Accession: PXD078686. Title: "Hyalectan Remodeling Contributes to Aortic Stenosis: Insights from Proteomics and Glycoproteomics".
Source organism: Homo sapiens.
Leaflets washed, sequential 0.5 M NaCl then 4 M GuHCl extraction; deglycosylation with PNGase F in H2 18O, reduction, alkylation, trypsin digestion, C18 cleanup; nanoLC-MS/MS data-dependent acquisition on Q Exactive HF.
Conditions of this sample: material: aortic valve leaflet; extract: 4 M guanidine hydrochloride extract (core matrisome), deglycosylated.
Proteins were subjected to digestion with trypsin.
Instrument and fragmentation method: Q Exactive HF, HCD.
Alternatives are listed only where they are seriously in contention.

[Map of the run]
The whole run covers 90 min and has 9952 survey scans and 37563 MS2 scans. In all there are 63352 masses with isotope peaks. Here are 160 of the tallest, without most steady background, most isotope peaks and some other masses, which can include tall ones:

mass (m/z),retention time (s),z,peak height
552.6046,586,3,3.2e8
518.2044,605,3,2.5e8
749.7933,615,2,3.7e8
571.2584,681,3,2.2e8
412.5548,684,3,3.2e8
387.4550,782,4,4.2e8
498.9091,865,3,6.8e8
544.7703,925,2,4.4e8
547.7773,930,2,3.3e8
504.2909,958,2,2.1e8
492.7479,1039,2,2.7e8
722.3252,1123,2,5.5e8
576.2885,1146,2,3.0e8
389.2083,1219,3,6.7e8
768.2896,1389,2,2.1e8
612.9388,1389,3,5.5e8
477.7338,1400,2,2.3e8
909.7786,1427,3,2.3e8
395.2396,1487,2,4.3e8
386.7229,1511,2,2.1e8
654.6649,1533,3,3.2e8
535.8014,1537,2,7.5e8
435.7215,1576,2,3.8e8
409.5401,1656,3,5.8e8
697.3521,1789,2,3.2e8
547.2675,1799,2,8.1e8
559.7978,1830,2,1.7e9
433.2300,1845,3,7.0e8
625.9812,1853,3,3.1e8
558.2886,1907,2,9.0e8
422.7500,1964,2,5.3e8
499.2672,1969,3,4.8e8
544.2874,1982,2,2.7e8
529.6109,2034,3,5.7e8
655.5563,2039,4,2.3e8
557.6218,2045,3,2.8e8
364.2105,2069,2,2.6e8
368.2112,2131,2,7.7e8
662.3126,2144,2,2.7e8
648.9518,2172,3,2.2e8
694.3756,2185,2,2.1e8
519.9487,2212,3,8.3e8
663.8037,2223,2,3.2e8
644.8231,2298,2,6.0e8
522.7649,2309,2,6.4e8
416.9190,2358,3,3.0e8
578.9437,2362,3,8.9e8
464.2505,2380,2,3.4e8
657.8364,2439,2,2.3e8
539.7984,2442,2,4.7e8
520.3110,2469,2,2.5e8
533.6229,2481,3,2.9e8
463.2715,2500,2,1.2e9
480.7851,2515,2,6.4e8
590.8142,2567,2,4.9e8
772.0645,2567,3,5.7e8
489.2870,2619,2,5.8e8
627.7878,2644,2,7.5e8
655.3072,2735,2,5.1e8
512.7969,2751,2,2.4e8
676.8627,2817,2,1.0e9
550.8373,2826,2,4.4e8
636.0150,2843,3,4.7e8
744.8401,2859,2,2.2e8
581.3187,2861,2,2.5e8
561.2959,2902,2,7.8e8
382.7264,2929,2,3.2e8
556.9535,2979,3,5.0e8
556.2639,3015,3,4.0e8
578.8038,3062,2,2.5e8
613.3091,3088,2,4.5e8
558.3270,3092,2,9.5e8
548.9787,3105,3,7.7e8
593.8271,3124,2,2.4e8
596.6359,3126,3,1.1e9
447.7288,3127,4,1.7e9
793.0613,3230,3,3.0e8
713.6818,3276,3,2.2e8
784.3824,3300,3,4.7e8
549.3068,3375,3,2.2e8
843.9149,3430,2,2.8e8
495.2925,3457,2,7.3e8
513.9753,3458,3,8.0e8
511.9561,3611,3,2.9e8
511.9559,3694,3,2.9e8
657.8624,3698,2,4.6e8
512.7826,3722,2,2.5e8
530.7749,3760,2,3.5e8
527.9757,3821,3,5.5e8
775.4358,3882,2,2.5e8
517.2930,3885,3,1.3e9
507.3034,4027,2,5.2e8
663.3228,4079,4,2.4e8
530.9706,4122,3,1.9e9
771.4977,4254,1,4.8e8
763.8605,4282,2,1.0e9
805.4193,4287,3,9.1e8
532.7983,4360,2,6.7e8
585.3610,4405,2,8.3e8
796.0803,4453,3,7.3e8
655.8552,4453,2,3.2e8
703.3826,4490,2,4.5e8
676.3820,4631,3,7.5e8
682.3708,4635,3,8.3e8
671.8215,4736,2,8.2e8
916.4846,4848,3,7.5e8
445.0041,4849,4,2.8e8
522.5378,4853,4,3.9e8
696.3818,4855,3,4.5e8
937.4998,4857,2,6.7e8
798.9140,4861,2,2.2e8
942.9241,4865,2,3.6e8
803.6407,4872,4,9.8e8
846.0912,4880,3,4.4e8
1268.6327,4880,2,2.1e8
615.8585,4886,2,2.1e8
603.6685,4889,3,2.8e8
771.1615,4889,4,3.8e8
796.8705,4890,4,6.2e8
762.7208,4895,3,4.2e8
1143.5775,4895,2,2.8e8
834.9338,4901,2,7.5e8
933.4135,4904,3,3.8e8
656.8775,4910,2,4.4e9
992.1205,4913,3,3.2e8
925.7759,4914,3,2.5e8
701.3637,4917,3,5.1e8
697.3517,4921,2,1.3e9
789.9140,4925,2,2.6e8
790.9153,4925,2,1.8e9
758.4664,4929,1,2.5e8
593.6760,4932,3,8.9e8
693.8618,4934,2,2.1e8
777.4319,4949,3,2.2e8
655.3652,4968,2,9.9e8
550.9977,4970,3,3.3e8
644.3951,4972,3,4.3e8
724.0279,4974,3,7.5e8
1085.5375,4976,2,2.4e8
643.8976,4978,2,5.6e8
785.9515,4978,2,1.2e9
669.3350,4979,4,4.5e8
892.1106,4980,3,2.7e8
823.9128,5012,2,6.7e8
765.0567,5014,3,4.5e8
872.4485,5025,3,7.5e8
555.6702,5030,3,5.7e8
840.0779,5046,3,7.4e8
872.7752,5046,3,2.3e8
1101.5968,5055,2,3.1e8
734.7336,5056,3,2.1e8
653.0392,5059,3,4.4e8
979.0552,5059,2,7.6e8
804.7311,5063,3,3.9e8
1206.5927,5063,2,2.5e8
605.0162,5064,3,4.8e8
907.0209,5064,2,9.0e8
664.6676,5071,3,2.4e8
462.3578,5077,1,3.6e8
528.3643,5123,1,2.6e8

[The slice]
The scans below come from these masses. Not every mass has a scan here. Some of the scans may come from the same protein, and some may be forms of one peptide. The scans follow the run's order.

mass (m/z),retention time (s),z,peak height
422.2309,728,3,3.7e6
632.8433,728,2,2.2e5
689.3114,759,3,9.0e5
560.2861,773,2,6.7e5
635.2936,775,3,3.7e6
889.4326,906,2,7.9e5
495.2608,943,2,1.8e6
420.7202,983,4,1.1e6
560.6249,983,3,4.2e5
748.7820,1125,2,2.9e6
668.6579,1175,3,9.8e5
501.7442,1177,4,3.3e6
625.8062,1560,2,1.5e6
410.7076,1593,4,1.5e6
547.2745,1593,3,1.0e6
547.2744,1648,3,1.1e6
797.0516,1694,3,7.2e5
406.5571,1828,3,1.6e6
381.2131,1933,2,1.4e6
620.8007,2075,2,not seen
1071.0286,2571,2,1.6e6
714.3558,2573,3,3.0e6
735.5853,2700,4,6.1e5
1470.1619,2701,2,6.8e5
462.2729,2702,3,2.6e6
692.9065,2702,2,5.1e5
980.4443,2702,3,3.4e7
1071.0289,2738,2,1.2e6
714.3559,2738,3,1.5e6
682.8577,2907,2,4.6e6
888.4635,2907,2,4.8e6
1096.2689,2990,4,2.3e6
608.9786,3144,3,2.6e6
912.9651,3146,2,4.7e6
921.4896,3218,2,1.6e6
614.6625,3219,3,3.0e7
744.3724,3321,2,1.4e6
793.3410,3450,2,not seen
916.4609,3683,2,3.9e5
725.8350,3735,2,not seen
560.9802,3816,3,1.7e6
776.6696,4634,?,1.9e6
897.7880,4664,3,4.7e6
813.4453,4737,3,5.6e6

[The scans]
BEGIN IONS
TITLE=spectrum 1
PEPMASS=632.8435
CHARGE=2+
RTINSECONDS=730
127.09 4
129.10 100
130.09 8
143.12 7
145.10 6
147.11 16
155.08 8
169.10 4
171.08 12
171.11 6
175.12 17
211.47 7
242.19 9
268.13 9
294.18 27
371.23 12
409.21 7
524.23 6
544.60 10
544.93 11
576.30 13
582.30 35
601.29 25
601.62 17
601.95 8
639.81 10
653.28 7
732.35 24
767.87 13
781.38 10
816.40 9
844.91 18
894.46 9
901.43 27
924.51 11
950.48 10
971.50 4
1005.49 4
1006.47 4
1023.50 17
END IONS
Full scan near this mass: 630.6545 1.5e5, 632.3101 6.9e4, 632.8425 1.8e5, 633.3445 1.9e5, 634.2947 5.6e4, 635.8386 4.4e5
Fragment annotation: 129.10 is y(1)-H2O | 130.09 is y(1)-NH3 | 147.11 is y(1) | 242.19 is b(2) | 294.18 is y(2) | 371.23 is b(3) | 409.21 is y(3) | 524.23 is y(4) | 576.30 is y(9)++ | 653.28 is y(5) | 781.38 is y(6) | 894.46 is y(7) | 971.50 is b(8) | 1005.49 is y(8)-H2O | 1006.47 is y(8)-NH3 | 1023.50 is y(8)
Call: IKEIKEN[Deamidated]DFK [confident]
Source protein: Asporin (ASPN, Q9BXN1)

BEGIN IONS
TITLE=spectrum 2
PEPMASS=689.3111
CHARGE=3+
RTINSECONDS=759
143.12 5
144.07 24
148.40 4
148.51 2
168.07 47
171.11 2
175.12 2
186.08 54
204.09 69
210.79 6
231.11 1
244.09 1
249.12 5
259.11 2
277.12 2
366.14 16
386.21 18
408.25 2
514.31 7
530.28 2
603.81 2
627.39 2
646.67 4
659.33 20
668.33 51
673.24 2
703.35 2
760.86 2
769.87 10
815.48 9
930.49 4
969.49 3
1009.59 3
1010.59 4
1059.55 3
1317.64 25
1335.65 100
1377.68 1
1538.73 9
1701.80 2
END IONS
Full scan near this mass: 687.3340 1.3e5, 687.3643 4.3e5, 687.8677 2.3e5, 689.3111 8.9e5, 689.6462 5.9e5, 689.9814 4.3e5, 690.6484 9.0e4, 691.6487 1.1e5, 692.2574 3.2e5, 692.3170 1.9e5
Fragment annotation: 144.07 is HexNAc fragment oxonium | 168.07 is HexNAc-2H2O oxonium | 175.12 is y(1) | 186.08 is HexNAc-H2O oxonium | 204.09 is HexNAc oxonium | 249.12 is a(2) | 259.11 is b(2)-H2O | 277.12 is b(2) | 366.14 is HexHexNAc oxonium | 386.21 is y(3) | 408.25 is y(7)++ | 514.31 is y(4) | 530.28 is y(9)++ | 603.81 is y(10)++ | 627.39 is y(5) | 668.33 is Y0++ | 769.87 is Y1++ | 815.48 is y(7) | 930.49 is y(8) | 1059.55 is y(9) | 1335.65 is Y0 | 1538.73 is Y1
Call: EFEDSTLKPNR, carrying O-linked sugar of composition HexNAc2Hex2 (+730.264 Da) at an undetermined site [fairly confident]
Source protein: Versican core protein (VCAN, P13611)

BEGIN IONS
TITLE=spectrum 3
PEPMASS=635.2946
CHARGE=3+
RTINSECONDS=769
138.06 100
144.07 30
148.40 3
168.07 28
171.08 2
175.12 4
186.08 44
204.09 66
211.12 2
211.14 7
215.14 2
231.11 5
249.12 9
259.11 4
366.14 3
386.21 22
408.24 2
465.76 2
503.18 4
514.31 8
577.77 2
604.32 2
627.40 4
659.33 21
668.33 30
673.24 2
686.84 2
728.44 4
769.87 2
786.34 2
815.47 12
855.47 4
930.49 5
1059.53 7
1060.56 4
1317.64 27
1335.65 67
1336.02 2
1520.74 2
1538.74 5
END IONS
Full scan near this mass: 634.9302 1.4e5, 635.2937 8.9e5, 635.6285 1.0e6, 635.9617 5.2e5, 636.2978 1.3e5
Fragment annotation: 138.06 is HexNAc fragment oxonium | 144.07 is HexNAc fragment oxonium | 168.07 is HexNAc-2H2O oxonium | 175.12 is y(1) | 186.08 is HexNAc-H2O oxonium | 204.09 is HexNAc oxonium | 215.14 is TL internal | 249.12 is a(2) | 259.11 is b(2)-H2O | 366.14 is HexHexNAc oxonium | 386.21 is y(3) | 408.24 is y(7)++ | 465.76 is y(8)++ | 503.18 is b(4)-H2O | 514.31 is y(4) | 627.40 is y(5) | 668.33 is Y0++ | 728.44 is y(6) | 769.87 is Y1++ | 815.47 is y(7) | 930.49 is y(8) | 1059.53 is y(9) | 1335.65 is Y0 | 1538.74 is Y1
Call: EFEDSTLKPNR + O-linked sugar of composition HexNAc2Hex1 (+568.212 Da) (site open) [fairly confident]
Source protein: Versican core protein (VCAN, P13611)

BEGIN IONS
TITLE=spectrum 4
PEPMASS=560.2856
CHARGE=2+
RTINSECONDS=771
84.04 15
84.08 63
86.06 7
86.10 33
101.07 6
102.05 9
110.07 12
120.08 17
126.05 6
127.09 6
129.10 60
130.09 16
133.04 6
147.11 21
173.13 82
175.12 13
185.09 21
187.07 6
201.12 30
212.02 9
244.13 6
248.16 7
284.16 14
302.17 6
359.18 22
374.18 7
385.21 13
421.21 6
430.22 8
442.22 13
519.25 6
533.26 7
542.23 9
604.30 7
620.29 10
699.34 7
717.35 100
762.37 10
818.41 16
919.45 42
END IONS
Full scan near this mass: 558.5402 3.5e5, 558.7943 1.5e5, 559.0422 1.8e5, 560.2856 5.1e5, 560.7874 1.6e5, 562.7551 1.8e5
Fragment annotation: 84.04 is Imm-E-H2O | 86.10 is Imm-L/I | 101.07 is Imm-Q | 102.05 is Imm-E | 173.13 is a(2) | 175.12 is y(1) | 201.12 is b(2) | 284.16 is b(3)-H2O | 302.17 is b(3) | 359.18 is y(6)++ | 385.21 is b(4)-H2O | 519.25 is y(4) | 620.29 is y(5) | 699.34 is y(6)-H2O | 717.35 is y(6) | 818.41 is y(7) | 919.45 is y(8)
Call: SLTTPTQSER [confident]
Source protein: Versican core protein (VCAN, P13611)

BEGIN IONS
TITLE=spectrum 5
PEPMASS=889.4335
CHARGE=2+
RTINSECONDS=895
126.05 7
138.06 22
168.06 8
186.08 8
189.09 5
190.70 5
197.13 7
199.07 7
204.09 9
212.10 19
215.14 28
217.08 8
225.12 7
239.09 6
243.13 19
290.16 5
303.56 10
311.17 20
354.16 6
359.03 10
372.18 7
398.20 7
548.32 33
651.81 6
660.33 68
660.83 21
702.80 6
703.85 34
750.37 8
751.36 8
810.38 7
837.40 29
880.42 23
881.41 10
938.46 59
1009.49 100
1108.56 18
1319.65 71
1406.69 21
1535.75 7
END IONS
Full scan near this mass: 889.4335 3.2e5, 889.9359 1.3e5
Fragment annotation: 189.09 is TS internal | 199.07 is ES-H2O internal | 212.10 is PN internal | 215.14 is a(2) | 217.08 is ES internal | 225.12 is b(2)-H2O | 243.13 is b(2) | 311.17 is PNV internal | 354.16 is b(3)-H2O | 372.18 is b(3) | 398.20 is SPNV internal | 548.32 is y(5) | 651.81 is y(13)-NH3++ | 660.33 is y(13)++ | 703.85 is y(14)++ | 750.37 is y(7) | 751.36 is b(7)-H2O | 837.40 is y(8) | 880.42 is precursor-H2O++ | 938.46 is y(9) | 1009.49 is y(10) | 1108.56 is y(11) | 1319.65 is y(13) | 1406.69 is y(14) | 1535.75 is y(15)
Call: ELESPNVATSSDSGTRK [confident]
Source protein: Versican core protein (VCAN, P13611)

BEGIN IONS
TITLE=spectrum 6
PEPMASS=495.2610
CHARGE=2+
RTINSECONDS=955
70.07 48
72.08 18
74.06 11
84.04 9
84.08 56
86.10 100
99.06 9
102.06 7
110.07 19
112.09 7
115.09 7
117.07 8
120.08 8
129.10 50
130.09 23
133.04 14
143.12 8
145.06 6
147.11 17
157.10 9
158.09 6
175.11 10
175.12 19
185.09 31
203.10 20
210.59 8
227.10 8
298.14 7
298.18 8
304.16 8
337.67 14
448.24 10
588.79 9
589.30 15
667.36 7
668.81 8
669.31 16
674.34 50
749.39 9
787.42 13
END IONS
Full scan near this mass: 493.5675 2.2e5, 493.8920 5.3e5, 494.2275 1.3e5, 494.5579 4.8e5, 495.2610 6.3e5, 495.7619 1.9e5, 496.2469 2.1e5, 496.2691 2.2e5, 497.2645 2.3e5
Fragment annotation: 70.07 is Imm-P | 74.06 is a(1) | 84.04 is Imm-E-H2O | 84.08 is Imm-K-NH3 | 86.10 is Imm-L/I | 102.06 is Imm-E | 129.10 is y(1)-H2O | 130.09 is y(1)-NH3 | 147.11 is y(1) | 175.11 is a(2) | 185.09 is b(2)-H2O | 203.10 is b(2) | 227.10 is PE internal | 298.14 is PEA internal | 298.18 is b(3)-H2O | 337.67 is y(6)++ | 448.24 is y(4) | 674.34 is y(6) | 787.42 is y(7)
Call: TTLPEATEK [confident]
Source protein: Versican core protein (VCAN, P13611)

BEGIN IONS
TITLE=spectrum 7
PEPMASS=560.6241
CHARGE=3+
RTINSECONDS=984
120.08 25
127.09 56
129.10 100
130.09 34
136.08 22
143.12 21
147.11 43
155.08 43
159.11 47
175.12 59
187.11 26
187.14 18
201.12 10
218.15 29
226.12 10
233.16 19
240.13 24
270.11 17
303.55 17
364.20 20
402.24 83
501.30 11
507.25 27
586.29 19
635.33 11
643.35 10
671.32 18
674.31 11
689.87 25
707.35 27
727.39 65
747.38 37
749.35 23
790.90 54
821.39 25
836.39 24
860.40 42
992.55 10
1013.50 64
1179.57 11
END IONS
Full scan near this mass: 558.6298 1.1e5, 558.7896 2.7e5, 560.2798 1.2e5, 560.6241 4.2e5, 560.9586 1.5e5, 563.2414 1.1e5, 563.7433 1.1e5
Fragment annotation: 129.10 is y(1)-H2O | 130.09 is y(1)-NH3 | 147.11 is y(1) | 159.11 is a(2) | 187.11 is b(2) | 201.12 is y(2)-NH3 | 218.15 is y(2) | 364.20 is y(7)++ | 402.24 is y(4) | 501.30 is y(5) | 689.87 is y(13)++ | 727.39 is y(7) | 747.38 is y(14)++ | 790.90 is y(15)++ | 992.55 is y(9) | 1179.57 is b(11)
Call: VSDGSLEKHPEVPSAK [confident]
Source protein: Versican core protein (VCAN, P13611)

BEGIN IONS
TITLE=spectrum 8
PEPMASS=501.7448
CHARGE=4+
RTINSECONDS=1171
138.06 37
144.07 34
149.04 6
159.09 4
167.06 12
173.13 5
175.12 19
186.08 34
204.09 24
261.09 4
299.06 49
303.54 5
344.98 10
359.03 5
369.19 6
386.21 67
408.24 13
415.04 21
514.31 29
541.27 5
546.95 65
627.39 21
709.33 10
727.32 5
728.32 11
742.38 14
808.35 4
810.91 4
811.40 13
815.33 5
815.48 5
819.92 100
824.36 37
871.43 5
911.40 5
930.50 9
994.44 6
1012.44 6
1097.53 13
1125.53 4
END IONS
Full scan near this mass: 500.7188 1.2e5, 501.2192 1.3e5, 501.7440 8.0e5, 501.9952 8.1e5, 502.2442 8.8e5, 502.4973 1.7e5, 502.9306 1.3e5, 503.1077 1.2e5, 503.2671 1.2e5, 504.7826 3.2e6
Fragment annotation: 138.06 is HexNAc fragment oxonium | 144.07 is HexNAc fragment oxonium | 175.12 is y(1) | 186.08 is HexNAc-H2O oxonium | 204.09 is HexNAc oxonium | 369.19 is y(3)-NH3 | 386.21 is y(3) | 408.24 is y(7)++ | 514.31 is y(4) | 546.95 is Y0+++ | 627.39 is y(5) | 709.33 is b(5) | 819.92 is Y0++ | 824.36 is b(6) | 930.50 is y(8) | 1012.44 is b(8) | 1097.53 is a(9) | 1125.53 is b(9)
Call: FREFEDSTLKPNR and O-linked sugar of composition HexNAc1Hex1 (+365.132 Da), position not fixed by the fragments [fairly confident]
Source protein: Versican core protein (VCAN, P13611)

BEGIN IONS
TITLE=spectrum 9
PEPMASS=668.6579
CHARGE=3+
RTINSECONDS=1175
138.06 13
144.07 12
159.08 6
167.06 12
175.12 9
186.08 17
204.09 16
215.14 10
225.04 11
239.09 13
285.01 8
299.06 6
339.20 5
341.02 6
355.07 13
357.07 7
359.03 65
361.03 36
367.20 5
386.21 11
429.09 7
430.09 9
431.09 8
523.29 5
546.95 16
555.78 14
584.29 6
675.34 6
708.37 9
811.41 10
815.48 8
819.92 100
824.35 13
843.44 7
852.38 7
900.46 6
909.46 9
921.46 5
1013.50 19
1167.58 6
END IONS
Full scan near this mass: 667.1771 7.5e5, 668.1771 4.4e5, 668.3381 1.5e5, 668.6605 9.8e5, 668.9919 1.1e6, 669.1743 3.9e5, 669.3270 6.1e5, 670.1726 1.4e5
Fragment annotation: -
Call: none found

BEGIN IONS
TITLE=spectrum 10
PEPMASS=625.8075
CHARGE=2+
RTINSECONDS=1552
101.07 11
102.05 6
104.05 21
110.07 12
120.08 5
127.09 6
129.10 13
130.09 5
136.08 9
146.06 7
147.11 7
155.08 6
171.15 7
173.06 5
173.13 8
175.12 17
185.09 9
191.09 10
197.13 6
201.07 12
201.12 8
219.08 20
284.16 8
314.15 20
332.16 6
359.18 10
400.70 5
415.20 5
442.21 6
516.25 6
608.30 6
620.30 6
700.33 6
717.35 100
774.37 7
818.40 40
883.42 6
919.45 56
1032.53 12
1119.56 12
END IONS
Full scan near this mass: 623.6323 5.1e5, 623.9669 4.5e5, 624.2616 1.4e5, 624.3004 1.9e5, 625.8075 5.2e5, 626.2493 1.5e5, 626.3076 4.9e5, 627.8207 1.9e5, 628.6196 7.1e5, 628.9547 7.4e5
Compared with scan 4, the neutral mass is about 131.04 Da heavier. Shared peaks include scan 4's y(1), y(5), y(6), y(6)++, y(7) and y(8). Shifted by that mass: that scan's b(2) to 332.16 (b(3) here).
Fragment annotation: 101.07 is Imm-Q | 102.05 is Imm-E | 104.05 is Imm-M | 173.13 is SL-CO internal | 175.12 is y(1) | 191.09 is a(2) | 201.07 is b(2)-H2O | 201.12 is SL internal | 219.08 is b(2) | 314.15 is b(3)-H2O | 332.16 is b(3) | 359.18 is y(6)++ | 400.70 is y(7)-H2O++ | 415.20 is b(4)-H2O | 516.25 is b(5)-H2O | 620.30 is y(5) | 700.33 is y(6)-NH3 | 717.35 is y(6) | 818.40 is y(7) | 919.45 is y(8) | 1032.53 is y(9) | 1119.56 is y(10)
Call: MSLTTPTQSER [confident]
Source protein: Versican core protein (VCAN, P13611)

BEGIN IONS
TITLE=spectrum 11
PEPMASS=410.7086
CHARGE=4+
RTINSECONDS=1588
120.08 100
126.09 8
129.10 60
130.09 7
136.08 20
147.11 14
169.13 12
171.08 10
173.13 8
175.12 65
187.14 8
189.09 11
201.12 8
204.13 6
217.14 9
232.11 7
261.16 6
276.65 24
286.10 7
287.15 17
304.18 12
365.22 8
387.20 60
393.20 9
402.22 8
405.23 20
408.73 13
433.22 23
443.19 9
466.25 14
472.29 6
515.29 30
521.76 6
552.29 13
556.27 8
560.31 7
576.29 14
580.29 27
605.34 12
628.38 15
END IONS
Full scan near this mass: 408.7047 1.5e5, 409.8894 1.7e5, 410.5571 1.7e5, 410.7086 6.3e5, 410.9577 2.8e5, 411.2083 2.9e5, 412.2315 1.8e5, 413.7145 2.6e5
Fragment annotation: 120.08 is Imm-F | 171.08 is ST-H2O internal | 175.12 is y(1) | 189.09 is ST internal | 287.15 is b(2)-NH3 | 304.18 is b(2) | 365.22 is y(6)++ | 387.20 is y(3) | 405.23 is a(3) | 408.73 is y(7)++ | 433.22 is b(3) | 466.25 is y(8)++ | 515.29 is y(4) | 521.76 is y(9)-H2O++ | 552.29 is a(4) | 580.29 is b(4) | 628.38 is y(5)
Call: FREFEDSTLKPN[Deamidated]R [confident]
Source protein: Versican core protein (VCAN, P13611)

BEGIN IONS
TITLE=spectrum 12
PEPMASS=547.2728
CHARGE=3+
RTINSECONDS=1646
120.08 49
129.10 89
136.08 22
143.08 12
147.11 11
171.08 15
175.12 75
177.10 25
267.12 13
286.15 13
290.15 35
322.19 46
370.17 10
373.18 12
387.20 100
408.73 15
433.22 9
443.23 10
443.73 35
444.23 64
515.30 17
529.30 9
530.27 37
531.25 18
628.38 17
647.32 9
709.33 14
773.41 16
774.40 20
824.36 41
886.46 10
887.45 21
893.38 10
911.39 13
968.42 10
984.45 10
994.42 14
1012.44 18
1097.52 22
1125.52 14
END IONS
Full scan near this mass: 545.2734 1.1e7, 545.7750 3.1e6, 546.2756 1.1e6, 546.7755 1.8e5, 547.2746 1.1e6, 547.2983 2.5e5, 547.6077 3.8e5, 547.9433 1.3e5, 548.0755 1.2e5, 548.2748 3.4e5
Same neutral mass as scan 11, at another charge. Shared peaks include scan 11's b(3), y(1), y(3), y(4), y(5) and y(7)++.
Fragment annotation: 120.08 is Imm-F | 175.12 is y(1) | 286.15 is RE internal | 290.15 is y(2) | 370.17 is y(3)-NH3 | 387.20 is y(3) | 408.73 is y(7)++ | 433.22 is b(3) | 515.30 is y(4) | 628.38 is y(5) | 709.33 is b(5) | 824.36 is b(6) | 893.38 is b(7)-H2O | 911.39 is b(7) | 984.45 is a(8) | 994.42 is b(8)-H2O | 1012.44 is b(8) | 1097.52 is a(9) | 1125.52 is b(9)
Call: FREFEDSTLKPN[Deamidated]R [confident]
Source protein: Versican core protein (VCAN, P13611)

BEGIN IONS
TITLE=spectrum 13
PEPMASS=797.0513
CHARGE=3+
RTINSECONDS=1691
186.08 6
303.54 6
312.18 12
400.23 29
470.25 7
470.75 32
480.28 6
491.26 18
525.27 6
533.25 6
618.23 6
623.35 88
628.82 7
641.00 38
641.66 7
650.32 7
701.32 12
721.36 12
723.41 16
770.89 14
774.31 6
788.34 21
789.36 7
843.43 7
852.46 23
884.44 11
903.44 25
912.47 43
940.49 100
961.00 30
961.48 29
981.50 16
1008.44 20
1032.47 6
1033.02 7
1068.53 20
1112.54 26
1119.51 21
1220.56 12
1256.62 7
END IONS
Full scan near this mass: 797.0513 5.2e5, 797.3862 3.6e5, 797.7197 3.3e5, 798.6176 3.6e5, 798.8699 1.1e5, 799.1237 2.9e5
Fragment annotation: 470.25 is b(8)++ | 533.25 is y(4) | 723.41 is b(6) | 852.46 is b(7) | 903.44 is y(7) | 1032.47 is y(8) | 1068.53 is b(9) | 1119.51 is y(9) | 1220.56 is y(10)
Call: PVRQEIESETTSEEQIQEEK [fairly confident]
Source protein: Versican core protein (VCAN, P13611)

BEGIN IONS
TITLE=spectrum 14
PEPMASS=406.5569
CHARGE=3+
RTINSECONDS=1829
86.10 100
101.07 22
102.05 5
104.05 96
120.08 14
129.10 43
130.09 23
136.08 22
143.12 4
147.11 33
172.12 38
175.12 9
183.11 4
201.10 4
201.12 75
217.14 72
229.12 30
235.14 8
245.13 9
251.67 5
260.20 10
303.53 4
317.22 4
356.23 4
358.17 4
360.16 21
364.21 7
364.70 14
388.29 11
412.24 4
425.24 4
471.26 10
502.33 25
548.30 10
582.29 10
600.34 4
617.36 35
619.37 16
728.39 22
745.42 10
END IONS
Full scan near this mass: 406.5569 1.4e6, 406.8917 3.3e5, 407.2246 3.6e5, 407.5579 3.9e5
Fragment annotation: 86.10 is Imm-L/I | 101.07 is Imm-Q | 104.05 is Imm-M | 129.10 is y(1)-H2O | 130.09 is y(1)-NH3 | 147.11 is y(1) | 201.12 is LD-CO internal | 217.14 is a(2) | 229.12 is LD internal | 245.13 is b(2) | 251.67 is y(4)++ | 260.20 is y(2) | 356.23 is NKI internal | 358.17 is N[Deamidated]NK internal | 360.16 is b(3) | 364.70 is y(6)-NH3++ | 388.29 is y(3) | 471.26 is N[Deamidated]NKI internal | 502.33 is y(4) | 617.36 is y(5) | 728.39 is y(6)-NH3 | 745.42 is y(6)
Call: MLDLQN[Deamidated]NKIK [confident]
Source protein: Asporin (ASPN, Q9BXN1)

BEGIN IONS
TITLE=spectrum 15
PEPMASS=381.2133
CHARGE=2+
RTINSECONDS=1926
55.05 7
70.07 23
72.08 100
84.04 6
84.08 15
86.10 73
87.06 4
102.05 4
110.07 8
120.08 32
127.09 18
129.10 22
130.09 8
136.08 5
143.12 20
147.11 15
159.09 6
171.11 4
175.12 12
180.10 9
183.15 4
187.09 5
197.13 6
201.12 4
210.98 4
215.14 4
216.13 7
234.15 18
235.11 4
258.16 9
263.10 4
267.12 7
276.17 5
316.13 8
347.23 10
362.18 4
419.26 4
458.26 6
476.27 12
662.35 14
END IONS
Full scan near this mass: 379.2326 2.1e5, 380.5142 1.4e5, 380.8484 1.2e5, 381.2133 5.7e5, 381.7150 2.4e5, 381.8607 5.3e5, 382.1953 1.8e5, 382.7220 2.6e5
Fragment annotation: -
Call: unassigned

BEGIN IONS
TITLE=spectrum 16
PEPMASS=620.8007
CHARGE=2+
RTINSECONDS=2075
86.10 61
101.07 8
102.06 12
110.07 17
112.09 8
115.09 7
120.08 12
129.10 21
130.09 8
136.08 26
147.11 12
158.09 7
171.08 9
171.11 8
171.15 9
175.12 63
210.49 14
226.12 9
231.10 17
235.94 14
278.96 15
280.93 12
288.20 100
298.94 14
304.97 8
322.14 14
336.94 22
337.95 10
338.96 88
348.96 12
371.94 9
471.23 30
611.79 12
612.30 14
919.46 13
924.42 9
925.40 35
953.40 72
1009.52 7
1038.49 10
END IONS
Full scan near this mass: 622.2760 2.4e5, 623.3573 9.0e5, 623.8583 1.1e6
Fragment annotation: 86.10 is Imm-L/I | 102.06 is Imm-E | 112.09 is Imm-R-NH3 | 136.08 is Imm-Y | 158.09 is y(1)-NH3 | 171.11 is b(2) | 175.12 is y(1) | 288.20 is y(2) | 322.14 is b(3) | 611.79 is precursor-H2O++ | 612.30 is precursor-H2O++ M+1 | 919.46 is y(8) | 925.40 is a(9) | 953.40 is b(9)
Call: LGEPNYGAEIR plus a sodium ion in place of a proton (+21.982 Da), site not determined [doubtful]
Source protein: Versican core protein (VCAN, P13611), if the peptide is right

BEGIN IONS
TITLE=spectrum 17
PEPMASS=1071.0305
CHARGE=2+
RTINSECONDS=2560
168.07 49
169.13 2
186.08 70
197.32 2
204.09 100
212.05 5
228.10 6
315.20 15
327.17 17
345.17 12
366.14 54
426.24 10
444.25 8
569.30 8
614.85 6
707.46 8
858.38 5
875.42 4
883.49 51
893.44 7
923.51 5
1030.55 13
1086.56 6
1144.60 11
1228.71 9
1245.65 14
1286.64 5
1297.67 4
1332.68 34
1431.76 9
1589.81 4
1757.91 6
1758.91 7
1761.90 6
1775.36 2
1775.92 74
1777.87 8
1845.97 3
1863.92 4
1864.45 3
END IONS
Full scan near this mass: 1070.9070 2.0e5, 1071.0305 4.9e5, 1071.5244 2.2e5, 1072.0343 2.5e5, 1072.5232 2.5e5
Fragment annotation: 168.07 is HexNAc-2H2O oxonium | 186.08 is HexNAc-H2O oxonium | 204.09 is HexNAc oxonium | 315.20 is y(3) | 327.17 is b(4)-H2O | 345.17 is b(4) | 366.14 is HexHexNAc oxonium | 426.24 is b(5)-H2O | 444.25 is b(5) | 569.30 is PQTIE internal | 875.42 is b(9)-H2O | 883.49 is y(8) | 893.44 is b(9) | 1030.55 is y(9) | 1144.60 is y(10) | 1245.65 is y(11) | 1332.68 is b(13) | 1431.76 is y(13) | 1589.81 is y(15) | 1775.92 is Y0
Call: VSGTVSTNFPQTIEPAK, carrying O-linked sugar of composition HexNAc1Hex1 (+365.132 Da) at an undetermined site [fairly confident]
Source protein: Versican core protein (VCAN, P13611)

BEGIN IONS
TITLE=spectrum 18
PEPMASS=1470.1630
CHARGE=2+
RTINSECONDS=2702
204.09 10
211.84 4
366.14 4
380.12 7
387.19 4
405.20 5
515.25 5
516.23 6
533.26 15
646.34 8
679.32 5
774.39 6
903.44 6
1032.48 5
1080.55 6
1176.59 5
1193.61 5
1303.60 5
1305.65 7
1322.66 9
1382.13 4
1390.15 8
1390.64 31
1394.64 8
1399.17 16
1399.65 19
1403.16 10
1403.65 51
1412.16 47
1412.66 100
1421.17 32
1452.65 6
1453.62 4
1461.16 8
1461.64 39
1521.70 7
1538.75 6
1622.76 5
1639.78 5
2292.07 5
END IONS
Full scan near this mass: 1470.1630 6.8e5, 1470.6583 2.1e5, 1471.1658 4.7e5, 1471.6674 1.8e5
Relative to scan 13, the neutral mass is about 550.18 Da heavier. The peaks in common include scan 13's y(4), y(7) and y(8).
Fragment annotation: 387.19 is y(3)-H2O | 405.20 is y(3) | 515.25 is y(4)-H2O | 516.23 is y(4)-NH3 | 533.26 is y(4) | 646.34 is y(5) | 774.39 is y(6) | 903.44 is y(7) | 1032.48 is y(8) | 1080.55 is b(9) | 1176.59 is b(10)-NH3 | 1193.61 is b(10) | 1303.60 is y(11)-H3PO4 | 1305.65 is b(11)-NH3 | 1322.66 is b(11) | 1421.17 is precursor-H3PO4++ | 1461.16 is precursor-H2O++ | 1461.64 is precursor-NH3++ | 1521.70 is b(13)-NH3 | 1538.75 is b(13) | 1622.76 is b(14)-NH3 | 1639.78 is b(14)
Call: QEVNPVRQEIESETTS[Phospho]EEQIQEEK [fairly confident]
Source protein: Versican core protein (VCAN, P13611)

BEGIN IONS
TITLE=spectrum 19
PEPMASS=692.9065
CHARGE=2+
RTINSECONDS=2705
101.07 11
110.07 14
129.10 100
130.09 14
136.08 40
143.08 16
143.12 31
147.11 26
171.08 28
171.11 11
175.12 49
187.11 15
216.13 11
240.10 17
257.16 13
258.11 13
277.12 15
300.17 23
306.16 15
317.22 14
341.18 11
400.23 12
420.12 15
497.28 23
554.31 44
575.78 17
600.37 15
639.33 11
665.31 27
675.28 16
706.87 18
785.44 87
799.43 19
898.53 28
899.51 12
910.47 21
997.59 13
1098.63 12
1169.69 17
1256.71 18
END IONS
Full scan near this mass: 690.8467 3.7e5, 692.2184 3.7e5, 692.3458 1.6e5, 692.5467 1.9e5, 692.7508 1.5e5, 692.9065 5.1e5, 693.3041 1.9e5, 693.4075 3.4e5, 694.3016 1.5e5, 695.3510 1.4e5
Fragment annotation: 129.10 is y(1)-H2O | 130.09 is y(1)-NH3 | 147.11 is y(1) | 216.13 is b(2) | 317.22 is y(3) | 554.31 is b(11)-H2O++ | 600.37 is b(6) | 639.33 is PEIEGI internal | 785.44 is y(7) | 898.53 is y(8) | 997.59 is y(9) | 1098.63 is y(10) | 1169.69 is y(11) | 1256.71 is y(12)
Call: KSATVIPEIEGIK [confident]
Source protein: Versican core protein (VCAN, P13611)

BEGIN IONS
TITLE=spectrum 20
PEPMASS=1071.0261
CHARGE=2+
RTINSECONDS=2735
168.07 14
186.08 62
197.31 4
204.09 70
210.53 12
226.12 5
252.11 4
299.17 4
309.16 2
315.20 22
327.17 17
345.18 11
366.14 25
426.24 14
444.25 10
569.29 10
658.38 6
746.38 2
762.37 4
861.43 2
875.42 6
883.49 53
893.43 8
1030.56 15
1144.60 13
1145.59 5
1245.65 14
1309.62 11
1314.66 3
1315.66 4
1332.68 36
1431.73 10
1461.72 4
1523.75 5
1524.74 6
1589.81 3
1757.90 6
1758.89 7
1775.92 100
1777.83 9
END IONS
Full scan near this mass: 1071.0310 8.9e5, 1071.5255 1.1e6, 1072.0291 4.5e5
Fragment annotation: 168.07 is HexNAc-2H2O oxonium | 186.08 is HexNAc-H2O oxonium | 204.09 is HexNAc oxonium | 226.12 is b(3)-H2O | 315.20 is y(3) | 327.17 is b(4)-H2O | 345.18 is b(4) | 366.14 is HexHexNAc oxonium | 426.24 is b(5)-H2O | 444.25 is b(5) | 569.29 is PQTIE internal | 658.38 is y(6) | 746.38 is b(8) | 875.42 is b(9)-H2O | 883.49 is y(8) | 893.43 is b(9) | 1030.56 is y(9) | 1144.60 is y(10) | 1245.65 is y(11) | 1314.66 is b(13)-H2O | 1315.66 is b(13)-NH3 | 1332.68 is b(13) | 1431.73 is y(13) | 1461.72 is b(14) | 1589.81 is y(15) | 1775.92 is Y0
Call: VSGTVSTNFPQTIEPAK plus O-linked sugar of composition HexNAc1Hex1 (+365.132 Da), site not determined [fairly confident]
Source protein: Versican core protein (VCAN, P13611)

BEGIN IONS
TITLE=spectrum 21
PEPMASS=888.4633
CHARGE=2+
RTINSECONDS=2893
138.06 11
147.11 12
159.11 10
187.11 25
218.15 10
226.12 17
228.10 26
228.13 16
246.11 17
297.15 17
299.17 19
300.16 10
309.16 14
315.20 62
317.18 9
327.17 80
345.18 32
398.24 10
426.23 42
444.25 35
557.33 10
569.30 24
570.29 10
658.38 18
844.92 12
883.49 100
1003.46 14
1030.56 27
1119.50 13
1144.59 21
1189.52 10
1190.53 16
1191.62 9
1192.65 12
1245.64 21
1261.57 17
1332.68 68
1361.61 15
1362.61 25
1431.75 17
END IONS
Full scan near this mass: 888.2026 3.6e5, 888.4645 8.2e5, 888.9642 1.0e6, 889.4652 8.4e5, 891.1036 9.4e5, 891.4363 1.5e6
Fragment annotation: 147.11 is y(1) | 159.11 is a(2) | 187.11 is b(2) | 218.15 is y(2) | 226.12 is b(3)-H2O | 228.10 is SGT-H2O internal | 246.11 is SGT internal | 315.20 is y(3) | 317.18 is a(4) | 327.17 is b(4)-H2O | 345.18 is b(4) | 426.23 is b(5)-H2O | 444.25 is b(5) | 557.33 is y(5) | 658.38 is y(6) | 883.49 is y(8) | 1030.56 is y(9) | 1144.59 is y(10) | 1245.64 is y(11) | 1332.68 is b(13) | 1431.75 is y(13)
Call: VSGTVSTNFPQTIEPAK [confident]
Source protein: Versican core protein (VCAN, P13611)

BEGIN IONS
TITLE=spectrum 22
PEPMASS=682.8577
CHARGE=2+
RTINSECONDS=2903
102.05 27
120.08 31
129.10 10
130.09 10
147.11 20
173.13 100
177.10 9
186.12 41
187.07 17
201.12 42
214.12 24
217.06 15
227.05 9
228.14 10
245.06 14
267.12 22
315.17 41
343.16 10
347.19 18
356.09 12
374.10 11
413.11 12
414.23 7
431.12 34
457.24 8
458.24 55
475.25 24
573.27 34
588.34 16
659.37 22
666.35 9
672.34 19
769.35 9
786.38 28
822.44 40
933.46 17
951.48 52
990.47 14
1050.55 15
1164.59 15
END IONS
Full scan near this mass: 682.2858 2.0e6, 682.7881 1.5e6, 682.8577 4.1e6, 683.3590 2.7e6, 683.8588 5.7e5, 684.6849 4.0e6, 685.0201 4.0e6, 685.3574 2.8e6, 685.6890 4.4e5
Fragment annotation: 102.05 is Imm-E | 129.10 is y(1)-H2O | 130.09 is y(1)-NH3 | 147.11 is y(1) | 173.13 is a(2) | 186.12 is NV-CO internal | 201.12 is b(2) | 214.12 is NV internal | 228.14 is LN internal | 315.17 is b(3) | 343.16 is NVE internal | 347.19 is y(3) | 414.23 is b(4) | 457.24 is y(4)-H2O | 475.25 is y(4) | 588.34 is y(5) | 659.37 is y(6) | 822.44 is y(7) | 951.48 is y(8) | 1050.55 is y(9) | 1164.59 is y(10)
Call: SLNVEYAIQAEK [confident]
Source protein: Versican core protein (VCAN, P13611)

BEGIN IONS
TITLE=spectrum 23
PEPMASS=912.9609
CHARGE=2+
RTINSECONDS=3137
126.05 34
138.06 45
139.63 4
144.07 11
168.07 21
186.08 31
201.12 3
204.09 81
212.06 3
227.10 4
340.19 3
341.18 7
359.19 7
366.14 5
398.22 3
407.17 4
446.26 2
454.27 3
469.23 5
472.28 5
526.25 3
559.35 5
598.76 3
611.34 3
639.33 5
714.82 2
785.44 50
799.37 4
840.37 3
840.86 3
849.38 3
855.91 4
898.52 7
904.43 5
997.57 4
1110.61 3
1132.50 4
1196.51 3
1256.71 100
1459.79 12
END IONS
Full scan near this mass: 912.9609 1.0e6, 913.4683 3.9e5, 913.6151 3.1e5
Fragment annotation: 138.06 is HexNAc fragment oxonium | 144.07 is HexNAc fragment oxonium | 168.07 is HexNAc-2H2O oxonium | 186.08 is HexNAc-H2O oxonium | 201.12 is TV internal | 204.09 is HexNAc oxonium | 227.10 is PE internal | 340.19 is IPE internal | 341.18 is b(4)-H2O | 359.19 is b(4) | 366.14 is HexHexNAc oxonium | 446.26 is y(4) | 454.27 is b(5)-H2O | 469.23 is PEIE internal | 472.28 is b(5) | 526.25 is PEIEG internal | 559.35 is y(5) | 639.33 is PEIEGI internal | 785.44 is y(7) | 898.52 is y(8) | 1110.61 is b(11) | 1256.71 is Y0 | 1459.79 is Y1
Call: SATVIPEIEGIK with O-linked sugar of composition HexNAc2Hex1 (+568.212 Da); the site is not settled [fairly confident]
Source protein: Versican core protein (VCAN, P13611)

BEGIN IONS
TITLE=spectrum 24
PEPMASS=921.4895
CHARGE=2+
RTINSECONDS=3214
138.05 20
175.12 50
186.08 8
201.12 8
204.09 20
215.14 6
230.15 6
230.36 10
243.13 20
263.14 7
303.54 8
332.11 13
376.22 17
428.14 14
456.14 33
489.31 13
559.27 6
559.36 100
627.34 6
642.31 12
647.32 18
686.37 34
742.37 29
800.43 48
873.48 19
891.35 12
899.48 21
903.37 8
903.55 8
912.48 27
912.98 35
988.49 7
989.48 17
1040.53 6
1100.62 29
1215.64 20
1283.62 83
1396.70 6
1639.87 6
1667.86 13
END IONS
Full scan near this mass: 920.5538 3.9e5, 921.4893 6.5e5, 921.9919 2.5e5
Fragment annotation: 175.12 is y(1) | 201.12 is TV internal | 215.14 is a(2) | 243.13 is b(2) | 559.36 is y(5) | 627.34 is b(5) | 642.31 is b(11)++ | 686.37 is y(12)++ | 742.37 is b(6) | 800.43 is y(14)++ | 873.48 is y(8) | 912.48 is precursor-H2O++ | 912.98 is precursor-NH3++ | 1040.53 is b(9) | 1100.62 is y(10) | 1215.64 is y(11) | 1283.62 is b(11) | 1396.70 is b(12) | 1639.87 is a(15) | 1667.86 is b(15)
Call: LEVERDNLAQDLATVR [confident]
Source protein: Glial fibrillary acidic protein (GFAP, P14136)

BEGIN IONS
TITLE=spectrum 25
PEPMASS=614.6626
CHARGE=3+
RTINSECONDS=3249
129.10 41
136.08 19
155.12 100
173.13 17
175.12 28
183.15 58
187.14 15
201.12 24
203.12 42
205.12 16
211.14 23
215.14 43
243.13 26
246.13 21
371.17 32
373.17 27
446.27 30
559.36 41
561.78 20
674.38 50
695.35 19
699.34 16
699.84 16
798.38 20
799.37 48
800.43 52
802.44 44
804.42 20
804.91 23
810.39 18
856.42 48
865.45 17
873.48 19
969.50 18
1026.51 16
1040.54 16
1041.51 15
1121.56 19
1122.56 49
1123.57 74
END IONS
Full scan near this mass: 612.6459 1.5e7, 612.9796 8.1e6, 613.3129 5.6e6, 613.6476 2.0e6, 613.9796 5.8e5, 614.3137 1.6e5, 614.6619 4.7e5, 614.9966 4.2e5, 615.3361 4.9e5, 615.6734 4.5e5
The same neutral mass as scan 24, at another charge. The peaks in common include that scan's b(2), b(9), y(1), y(5), y(8) and y(14)++.
Fragment annotation: 175.12 is y(1) | 215.14 is a(2) | 243.13 is b(2) | 446.27 is y(4) | 559.36 is y(5) | 674.38 is y(6) | 800.43 is y(14)++ | 802.44 is y(7) | 856.42 is b(7) | 873.48 is y(8) | 969.50 is b(8) | 1040.54 is b(9)
Call: LEVERDNLAQDLATVR [confident]
Source protein: Glial fibrillary acidic protein (GFAP, P14136)

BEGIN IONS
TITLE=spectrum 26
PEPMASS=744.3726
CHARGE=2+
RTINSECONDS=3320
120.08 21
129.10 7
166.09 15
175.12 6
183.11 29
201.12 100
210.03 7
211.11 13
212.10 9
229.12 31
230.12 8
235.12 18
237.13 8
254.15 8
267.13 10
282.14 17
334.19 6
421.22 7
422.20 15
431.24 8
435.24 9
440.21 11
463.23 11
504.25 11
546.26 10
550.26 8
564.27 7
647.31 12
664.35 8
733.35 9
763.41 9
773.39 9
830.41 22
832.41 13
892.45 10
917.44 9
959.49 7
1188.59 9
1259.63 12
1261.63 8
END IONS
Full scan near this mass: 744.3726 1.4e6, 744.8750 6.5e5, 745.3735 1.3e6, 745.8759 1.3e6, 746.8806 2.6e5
Fragment annotation: 120.08 is Imm-F | 166.09 is y(1) | 201.12 is a(2) | 211.11 is b(2)-H2O | 212.10 is AGT-H2O internal | 229.12 is b(2) | 230.12 is AGT internal | 235.12 is PH internal | 237.13 is HV internal | 267.13 is y(2) | 282.14 is b(3)-H2O | 334.19 is PHV internal | 421.22 is SPHV internal | 435.24 is LSPH internal | 440.21 is b(5)-H2O | 463.23 is PHVE internal | 733.35 is y(6) | 830.41 is y(7) | 892.45 is b(9) | 917.44 is y(8) | 1188.59 is y(11) | 1259.63 is y(12)
Call: EVAGTLSPHVETTF [confident]
Source protein: Versican core protein (VCAN, P13611)

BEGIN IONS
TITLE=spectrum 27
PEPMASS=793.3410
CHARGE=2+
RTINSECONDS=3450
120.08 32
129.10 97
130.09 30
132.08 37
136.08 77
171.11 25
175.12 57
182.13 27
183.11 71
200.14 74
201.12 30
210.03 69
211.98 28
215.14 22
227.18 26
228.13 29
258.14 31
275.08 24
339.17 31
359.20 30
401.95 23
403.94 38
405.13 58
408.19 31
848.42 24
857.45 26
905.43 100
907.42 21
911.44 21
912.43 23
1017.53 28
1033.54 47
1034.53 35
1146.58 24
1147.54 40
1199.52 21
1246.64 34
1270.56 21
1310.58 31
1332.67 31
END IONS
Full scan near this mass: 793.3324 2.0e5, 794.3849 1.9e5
Fragment annotation: -
Call: unidentified

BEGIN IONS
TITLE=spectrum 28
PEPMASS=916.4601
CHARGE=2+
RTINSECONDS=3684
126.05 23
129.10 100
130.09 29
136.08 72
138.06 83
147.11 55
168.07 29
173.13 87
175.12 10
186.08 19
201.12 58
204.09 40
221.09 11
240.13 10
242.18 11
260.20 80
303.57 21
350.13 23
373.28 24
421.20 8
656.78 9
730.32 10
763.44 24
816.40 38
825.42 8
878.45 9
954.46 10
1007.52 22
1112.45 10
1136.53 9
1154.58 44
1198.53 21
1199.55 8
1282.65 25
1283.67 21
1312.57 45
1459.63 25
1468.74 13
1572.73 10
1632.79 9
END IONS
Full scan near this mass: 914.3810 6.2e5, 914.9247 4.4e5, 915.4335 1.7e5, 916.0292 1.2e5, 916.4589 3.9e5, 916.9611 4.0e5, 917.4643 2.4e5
Fragment annotation: 129.10 is y(1)-H2O | 130.09 is y(1)-NH3 | 136.08 is Imm-Y | 147.11 is y(1) | 173.13 is a(2) | 201.12 is b(2) | 221.09 is YG internal | 242.18 is y(2)-H2O | 260.20 is y(2) | 350.13 is YGE internal | 373.28 is y(3) | 421.20 is b(4) | 656.78 is b(11)++ | 730.32 is b(12)++ | 763.44 is y(6) | 816.40 is y(13)++ | 825.42 is b(7) | 878.45 is y(7) | 954.46 is b(8) | 1007.52 is y(8) | 1154.58 is y(9) | 1198.53 is b(10) | 1282.65 is y(10) | 1312.57 is b(11) | 1459.63 is b(12) | 1468.74 is y(12) | 1572.73 is b(13)
Call: SIYGEKFEDENFILK [confident]
Source protein: Peptidyl-prolyl cis-trans isomerase A (PPIA, P62937)

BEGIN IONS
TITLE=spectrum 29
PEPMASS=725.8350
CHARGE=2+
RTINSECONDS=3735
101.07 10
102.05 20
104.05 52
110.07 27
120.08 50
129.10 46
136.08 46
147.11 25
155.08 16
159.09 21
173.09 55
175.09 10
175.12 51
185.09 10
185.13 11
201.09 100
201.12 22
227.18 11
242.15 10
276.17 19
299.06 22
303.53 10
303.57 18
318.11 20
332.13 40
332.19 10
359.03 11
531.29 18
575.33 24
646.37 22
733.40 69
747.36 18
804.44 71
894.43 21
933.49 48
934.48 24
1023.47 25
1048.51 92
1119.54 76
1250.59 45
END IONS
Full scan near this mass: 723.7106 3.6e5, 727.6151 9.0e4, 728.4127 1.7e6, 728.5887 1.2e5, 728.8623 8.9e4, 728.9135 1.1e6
Fragment annotation: 102.05 is Imm-E | 104.05 is Imm-M | 159.09 is Imm-W | 173.09 is a(2) | 175.12 is y(1) | 201.09 is b(2) | 276.17 is y(2) | 318.11 is MAD internal | 332.13 is b(3) | 575.33 is y(4) | 646.37 is y(5) | 733.40 is y(6) | 804.44 is y(7) | 933.49 is y(8) | 1048.51 is y(9) | 1119.54 is y(10) | 1250.59 is y(11)
Call: AEMADQ[Deamidated]ASAWLTR [confident]
Source protein: Complement C4-A (C4A, P0C0L4)

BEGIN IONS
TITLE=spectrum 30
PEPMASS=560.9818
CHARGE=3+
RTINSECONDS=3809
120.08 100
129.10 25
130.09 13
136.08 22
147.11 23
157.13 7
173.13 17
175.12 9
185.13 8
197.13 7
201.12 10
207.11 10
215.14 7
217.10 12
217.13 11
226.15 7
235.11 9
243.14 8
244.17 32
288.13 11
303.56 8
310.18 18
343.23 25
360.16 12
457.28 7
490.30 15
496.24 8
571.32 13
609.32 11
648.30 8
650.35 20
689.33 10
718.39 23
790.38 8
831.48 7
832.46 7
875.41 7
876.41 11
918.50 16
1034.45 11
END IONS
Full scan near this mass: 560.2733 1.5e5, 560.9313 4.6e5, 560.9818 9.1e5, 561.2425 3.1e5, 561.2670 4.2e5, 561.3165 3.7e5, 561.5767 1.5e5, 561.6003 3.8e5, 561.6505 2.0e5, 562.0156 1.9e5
Fragment annotation: 120.08 is Imm-F | 129.10 is y(1)-H2O | 130.09 is y(1)-NH3 | 136.08 is Imm-Y | 147.11 is y(1) | 157.13 is AI-CO internal | 173.13 is SL-CO internal | 185.13 is AI internal | 197.13 is PV internal | 201.12 is SL internal | 343.23 is y(3) | 457.28 is y(4) | 571.32 is y(5) | 650.35 is b(6) | 718.39 is y(6) | 831.48 is y(7) | 832.46 is b(8)-H2O | 918.50 is y(8)
Call: KSLYSAISLFNNPVK [confident]
Source protein: Asporin (ASPN, Q9BXN1)

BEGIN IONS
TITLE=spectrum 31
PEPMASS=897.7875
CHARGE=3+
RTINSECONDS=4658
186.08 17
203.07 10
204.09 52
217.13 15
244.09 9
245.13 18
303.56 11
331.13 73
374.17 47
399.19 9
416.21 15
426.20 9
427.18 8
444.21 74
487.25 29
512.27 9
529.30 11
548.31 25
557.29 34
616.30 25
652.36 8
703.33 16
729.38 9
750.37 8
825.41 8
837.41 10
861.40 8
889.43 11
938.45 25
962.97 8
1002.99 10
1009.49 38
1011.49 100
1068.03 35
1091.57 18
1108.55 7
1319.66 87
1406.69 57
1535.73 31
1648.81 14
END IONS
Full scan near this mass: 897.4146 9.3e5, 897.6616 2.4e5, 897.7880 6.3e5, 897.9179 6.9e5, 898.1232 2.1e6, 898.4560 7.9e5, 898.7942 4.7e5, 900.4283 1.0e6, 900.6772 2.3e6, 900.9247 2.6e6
Compared with scan 5, this peptide measures about 913.49 Da heavier. Recurring here: that scan's y(7), y(8), y(9), y(10), y(11), y(13), y(14) and y(15).
Fragment annotation: 203.07 is b(2) | 217.13 is PF-CO internal | 244.09 is DQ internal | 245.13 is PF internal | 331.13 is b(3) | 374.17 is PFE internal | 416.21 is a(4) | 426.20 is b(4)-H2O | 427.18 is b(4)-NH3 | 444.21 is b(4) | 487.25 is LPFE internal | 529.30 is a(5) | 548.31 is y(5) | 557.29 is b(5) | 616.30 is PFELE internal | 652.36 is b(6)-H2O | 703.33 is PFELES internal | 750.37 is y(7) | 837.41 is y(8) | 889.43 is y(17)++ | 938.45 is y(9) | 962.97 is y(18)++ | 1009.49 is y(10) | 1011.49 is y(19)++ | 1068.03 is y(20)++ | 1108.55 is y(11) | 1319.66 is y(13) | 1406.69 is y(14) | 1535.73 is y(15) | 1648.81 is y(16)
Call: SDQLILPFELESPNVATSSDSGTRK [confident]
Source protein: Versican core protein (VCAN, P13611)

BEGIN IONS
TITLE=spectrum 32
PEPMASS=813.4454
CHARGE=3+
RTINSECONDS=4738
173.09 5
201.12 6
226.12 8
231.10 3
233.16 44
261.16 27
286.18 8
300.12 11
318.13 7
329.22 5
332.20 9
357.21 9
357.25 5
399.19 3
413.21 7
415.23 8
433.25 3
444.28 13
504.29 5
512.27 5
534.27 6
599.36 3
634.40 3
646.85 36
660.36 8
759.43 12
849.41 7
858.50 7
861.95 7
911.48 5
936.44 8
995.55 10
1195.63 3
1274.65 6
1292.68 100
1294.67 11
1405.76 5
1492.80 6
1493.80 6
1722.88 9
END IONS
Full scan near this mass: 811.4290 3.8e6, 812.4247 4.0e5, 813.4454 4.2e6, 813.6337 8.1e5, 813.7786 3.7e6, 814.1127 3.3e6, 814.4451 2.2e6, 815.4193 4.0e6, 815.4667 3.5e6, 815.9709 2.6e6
Fragment annotation: 173.09 is AT internal | 201.12 is VT internal | 231.10 is TE internal | 233.16 is a(2) | 261.16 is b(2) | 286.18 is LAT internal | 300.12 is DSP internal | 318.13 is TES internal | 332.20 is b(3) | 357.21 is LATA internal | 357.25 is y(3) | 413.21 is DSPI internal | 415.23 is b(4)-H2O | 433.25 is b(4) | 444.28 is y(4) | 504.29 is b(5) | 534.27 is PAEHV internal | 599.36 is b(6)-H2O | 646.85 is y(12)++ | 660.36 is y(6) | 759.43 is y(7) | 858.50 is y(8) | 861.95 is y(16)++ | 911.48 is y(17)++ | 995.55 is y(9) | 1195.63 is y(11) | 1292.68 is y(12) | 1405.76 is y(13) | 1492.80 is y(14) | 1493.80 is y(14) M+1 | 1722.88 is y(16)
Call: FLATALVTESIPAEHVVTDSPIK [confident]
Source protein: Versican core protein (VCAN, P13611)

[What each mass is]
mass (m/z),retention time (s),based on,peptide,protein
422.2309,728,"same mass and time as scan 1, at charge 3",IKEIKEN[Deamidated]DFK,ASPN
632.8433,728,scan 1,IKEIKEN[Deamidated]DFK,ASPN
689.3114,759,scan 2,"EFEDSTLKPNR and O-linked sugar of composition HexNAc2Hex2 (+730.264 Da), position not fixed by the fragments",VCAN
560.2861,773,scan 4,SLTTPTQSER,VCAN
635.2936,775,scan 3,"EFEDSTLKPNR, carrying O-linked sugar of composition HexNAc2Hex1 (+568.212 Da) at an undetermined site",VCAN
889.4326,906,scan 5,ELESPNVATSSDSGTRK,VCAN
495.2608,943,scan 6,TTLPEATEK,VCAN
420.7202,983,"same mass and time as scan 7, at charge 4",VSDGSLEKHPEVPSAK,VCAN
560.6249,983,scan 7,VSDGSLEKHPEVPSAK,VCAN
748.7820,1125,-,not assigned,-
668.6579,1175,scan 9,not assigned,-
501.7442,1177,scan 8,FREFEDSTLKPNR with O-linked sugar of composition HexNAc1Hex1 (+365.132 Da); the site is not settled,VCAN
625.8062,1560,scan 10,MSLTTPTQSER,VCAN
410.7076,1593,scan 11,FREFEDSTLKPN[Deamidated]R,VCAN
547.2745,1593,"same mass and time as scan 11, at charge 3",FREFEDSTLKPN[Deamidated]R,VCAN
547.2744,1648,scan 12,FREFEDSTLKPN[Deamidated]R,VCAN
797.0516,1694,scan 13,PVRQEIESETTSEEQIQEEK,VCAN
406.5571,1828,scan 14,MLDLQN[Deamidated]NKIK,ASPN
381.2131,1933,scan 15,not assigned,-
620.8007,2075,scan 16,LGEPNYGAEIR with a sodium ion in place of a proton (+21.982 Da); the site is not settled (only a guess),"VCAN, if the peptide is right"
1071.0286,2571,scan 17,VSGTVSTNFPQTIEPAK with O-linked sugar of composition HexNAc1Hex1 (+365.132 Da); the site is not settled,VCAN
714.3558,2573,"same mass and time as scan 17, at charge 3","VSGTVSTNFPQTIEPAK plus O-linked sugar of composition HexNAc1Hex1 (+365.132 Da), site not determined",VCAN
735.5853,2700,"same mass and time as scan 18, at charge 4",QEVNPVRQEIESETTS[Phospho]EEQIQEEK,VCAN
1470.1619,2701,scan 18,QEVNPVRQEIESETTS[Phospho]EEQIQEEK,VCAN
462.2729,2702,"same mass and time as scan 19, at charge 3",KSATVIPEIEGIK,VCAN
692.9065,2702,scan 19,KSATVIPEIEGIK,VCAN
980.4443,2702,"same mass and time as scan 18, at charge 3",QEVNPVRQEIESETTS[Phospho]EEQIQEEK,VCAN
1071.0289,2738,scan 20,VSGTVSTNFPQTIEPAK + O-linked sugar of composition HexNAc1Hex1 (+365.132 Da) (site open),VCAN
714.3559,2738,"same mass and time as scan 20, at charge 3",VSGTVSTNFPQTIEPAK with O-linked sugar of composition HexNAc1Hex1 (+365.132 Da) (unlocalised),VCAN
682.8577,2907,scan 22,SLNVEYAIQAEK,VCAN
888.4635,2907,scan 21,VSGTVSTNFPQTIEPAK,VCAN
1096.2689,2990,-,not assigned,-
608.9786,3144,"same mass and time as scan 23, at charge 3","SATVIPEIEGIK and O-linked sugar of composition HexNAc2Hex1 (+568.212 Da), position not fixed by the fragments",VCAN
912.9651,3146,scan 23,"SATVIPEIEGIK, carrying O-linked sugar of composition HexNAc2Hex1 (+568.212 Da) at an undetermined site",VCAN
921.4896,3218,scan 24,LEVERDNLAQDLATVR,GFAP
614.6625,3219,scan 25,LEVERDNLAQDLATVR,GFAP
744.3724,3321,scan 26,EVAGTLSPHVETTF,VCAN
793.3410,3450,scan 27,not assigned,-
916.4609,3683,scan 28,SIYGEKFEDENFILK,PPIA
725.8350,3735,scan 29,AEMADQ[Deamidated]ASAWLTR,C4A
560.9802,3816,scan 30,KSLYSAISLFNNPVK,ASPN
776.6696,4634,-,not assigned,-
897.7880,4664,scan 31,SDQLILPFELESPNVATSSDSGTRK,VCAN
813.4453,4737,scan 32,FLATALVTESIPAEHVVTDSPIK,VCAN

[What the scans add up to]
- Scans 1, 14 and 30: 3 peptides of Asporin (ASPN, Q9BXN1). These scans cover residues 106-123 and 341-355 of its 380 residues.
- Scans 2, 3, 4, 5, 6, 7, 8, 10, 11, 12, 13, 17, 18, 19, 20, 21, 22, 23, 26, 31 and 32: 16 peptides of Versican core protein (VCAN, P13611). These scans cover residues 1747-1771, 1774-1784, 1853-1878, 2080-2096, 2101-2124, 2194-2202, 2206-2228, 2460-2475, 2524-2536 and 2698-2710 of its 3396 residues. Scan 16 may belong here too.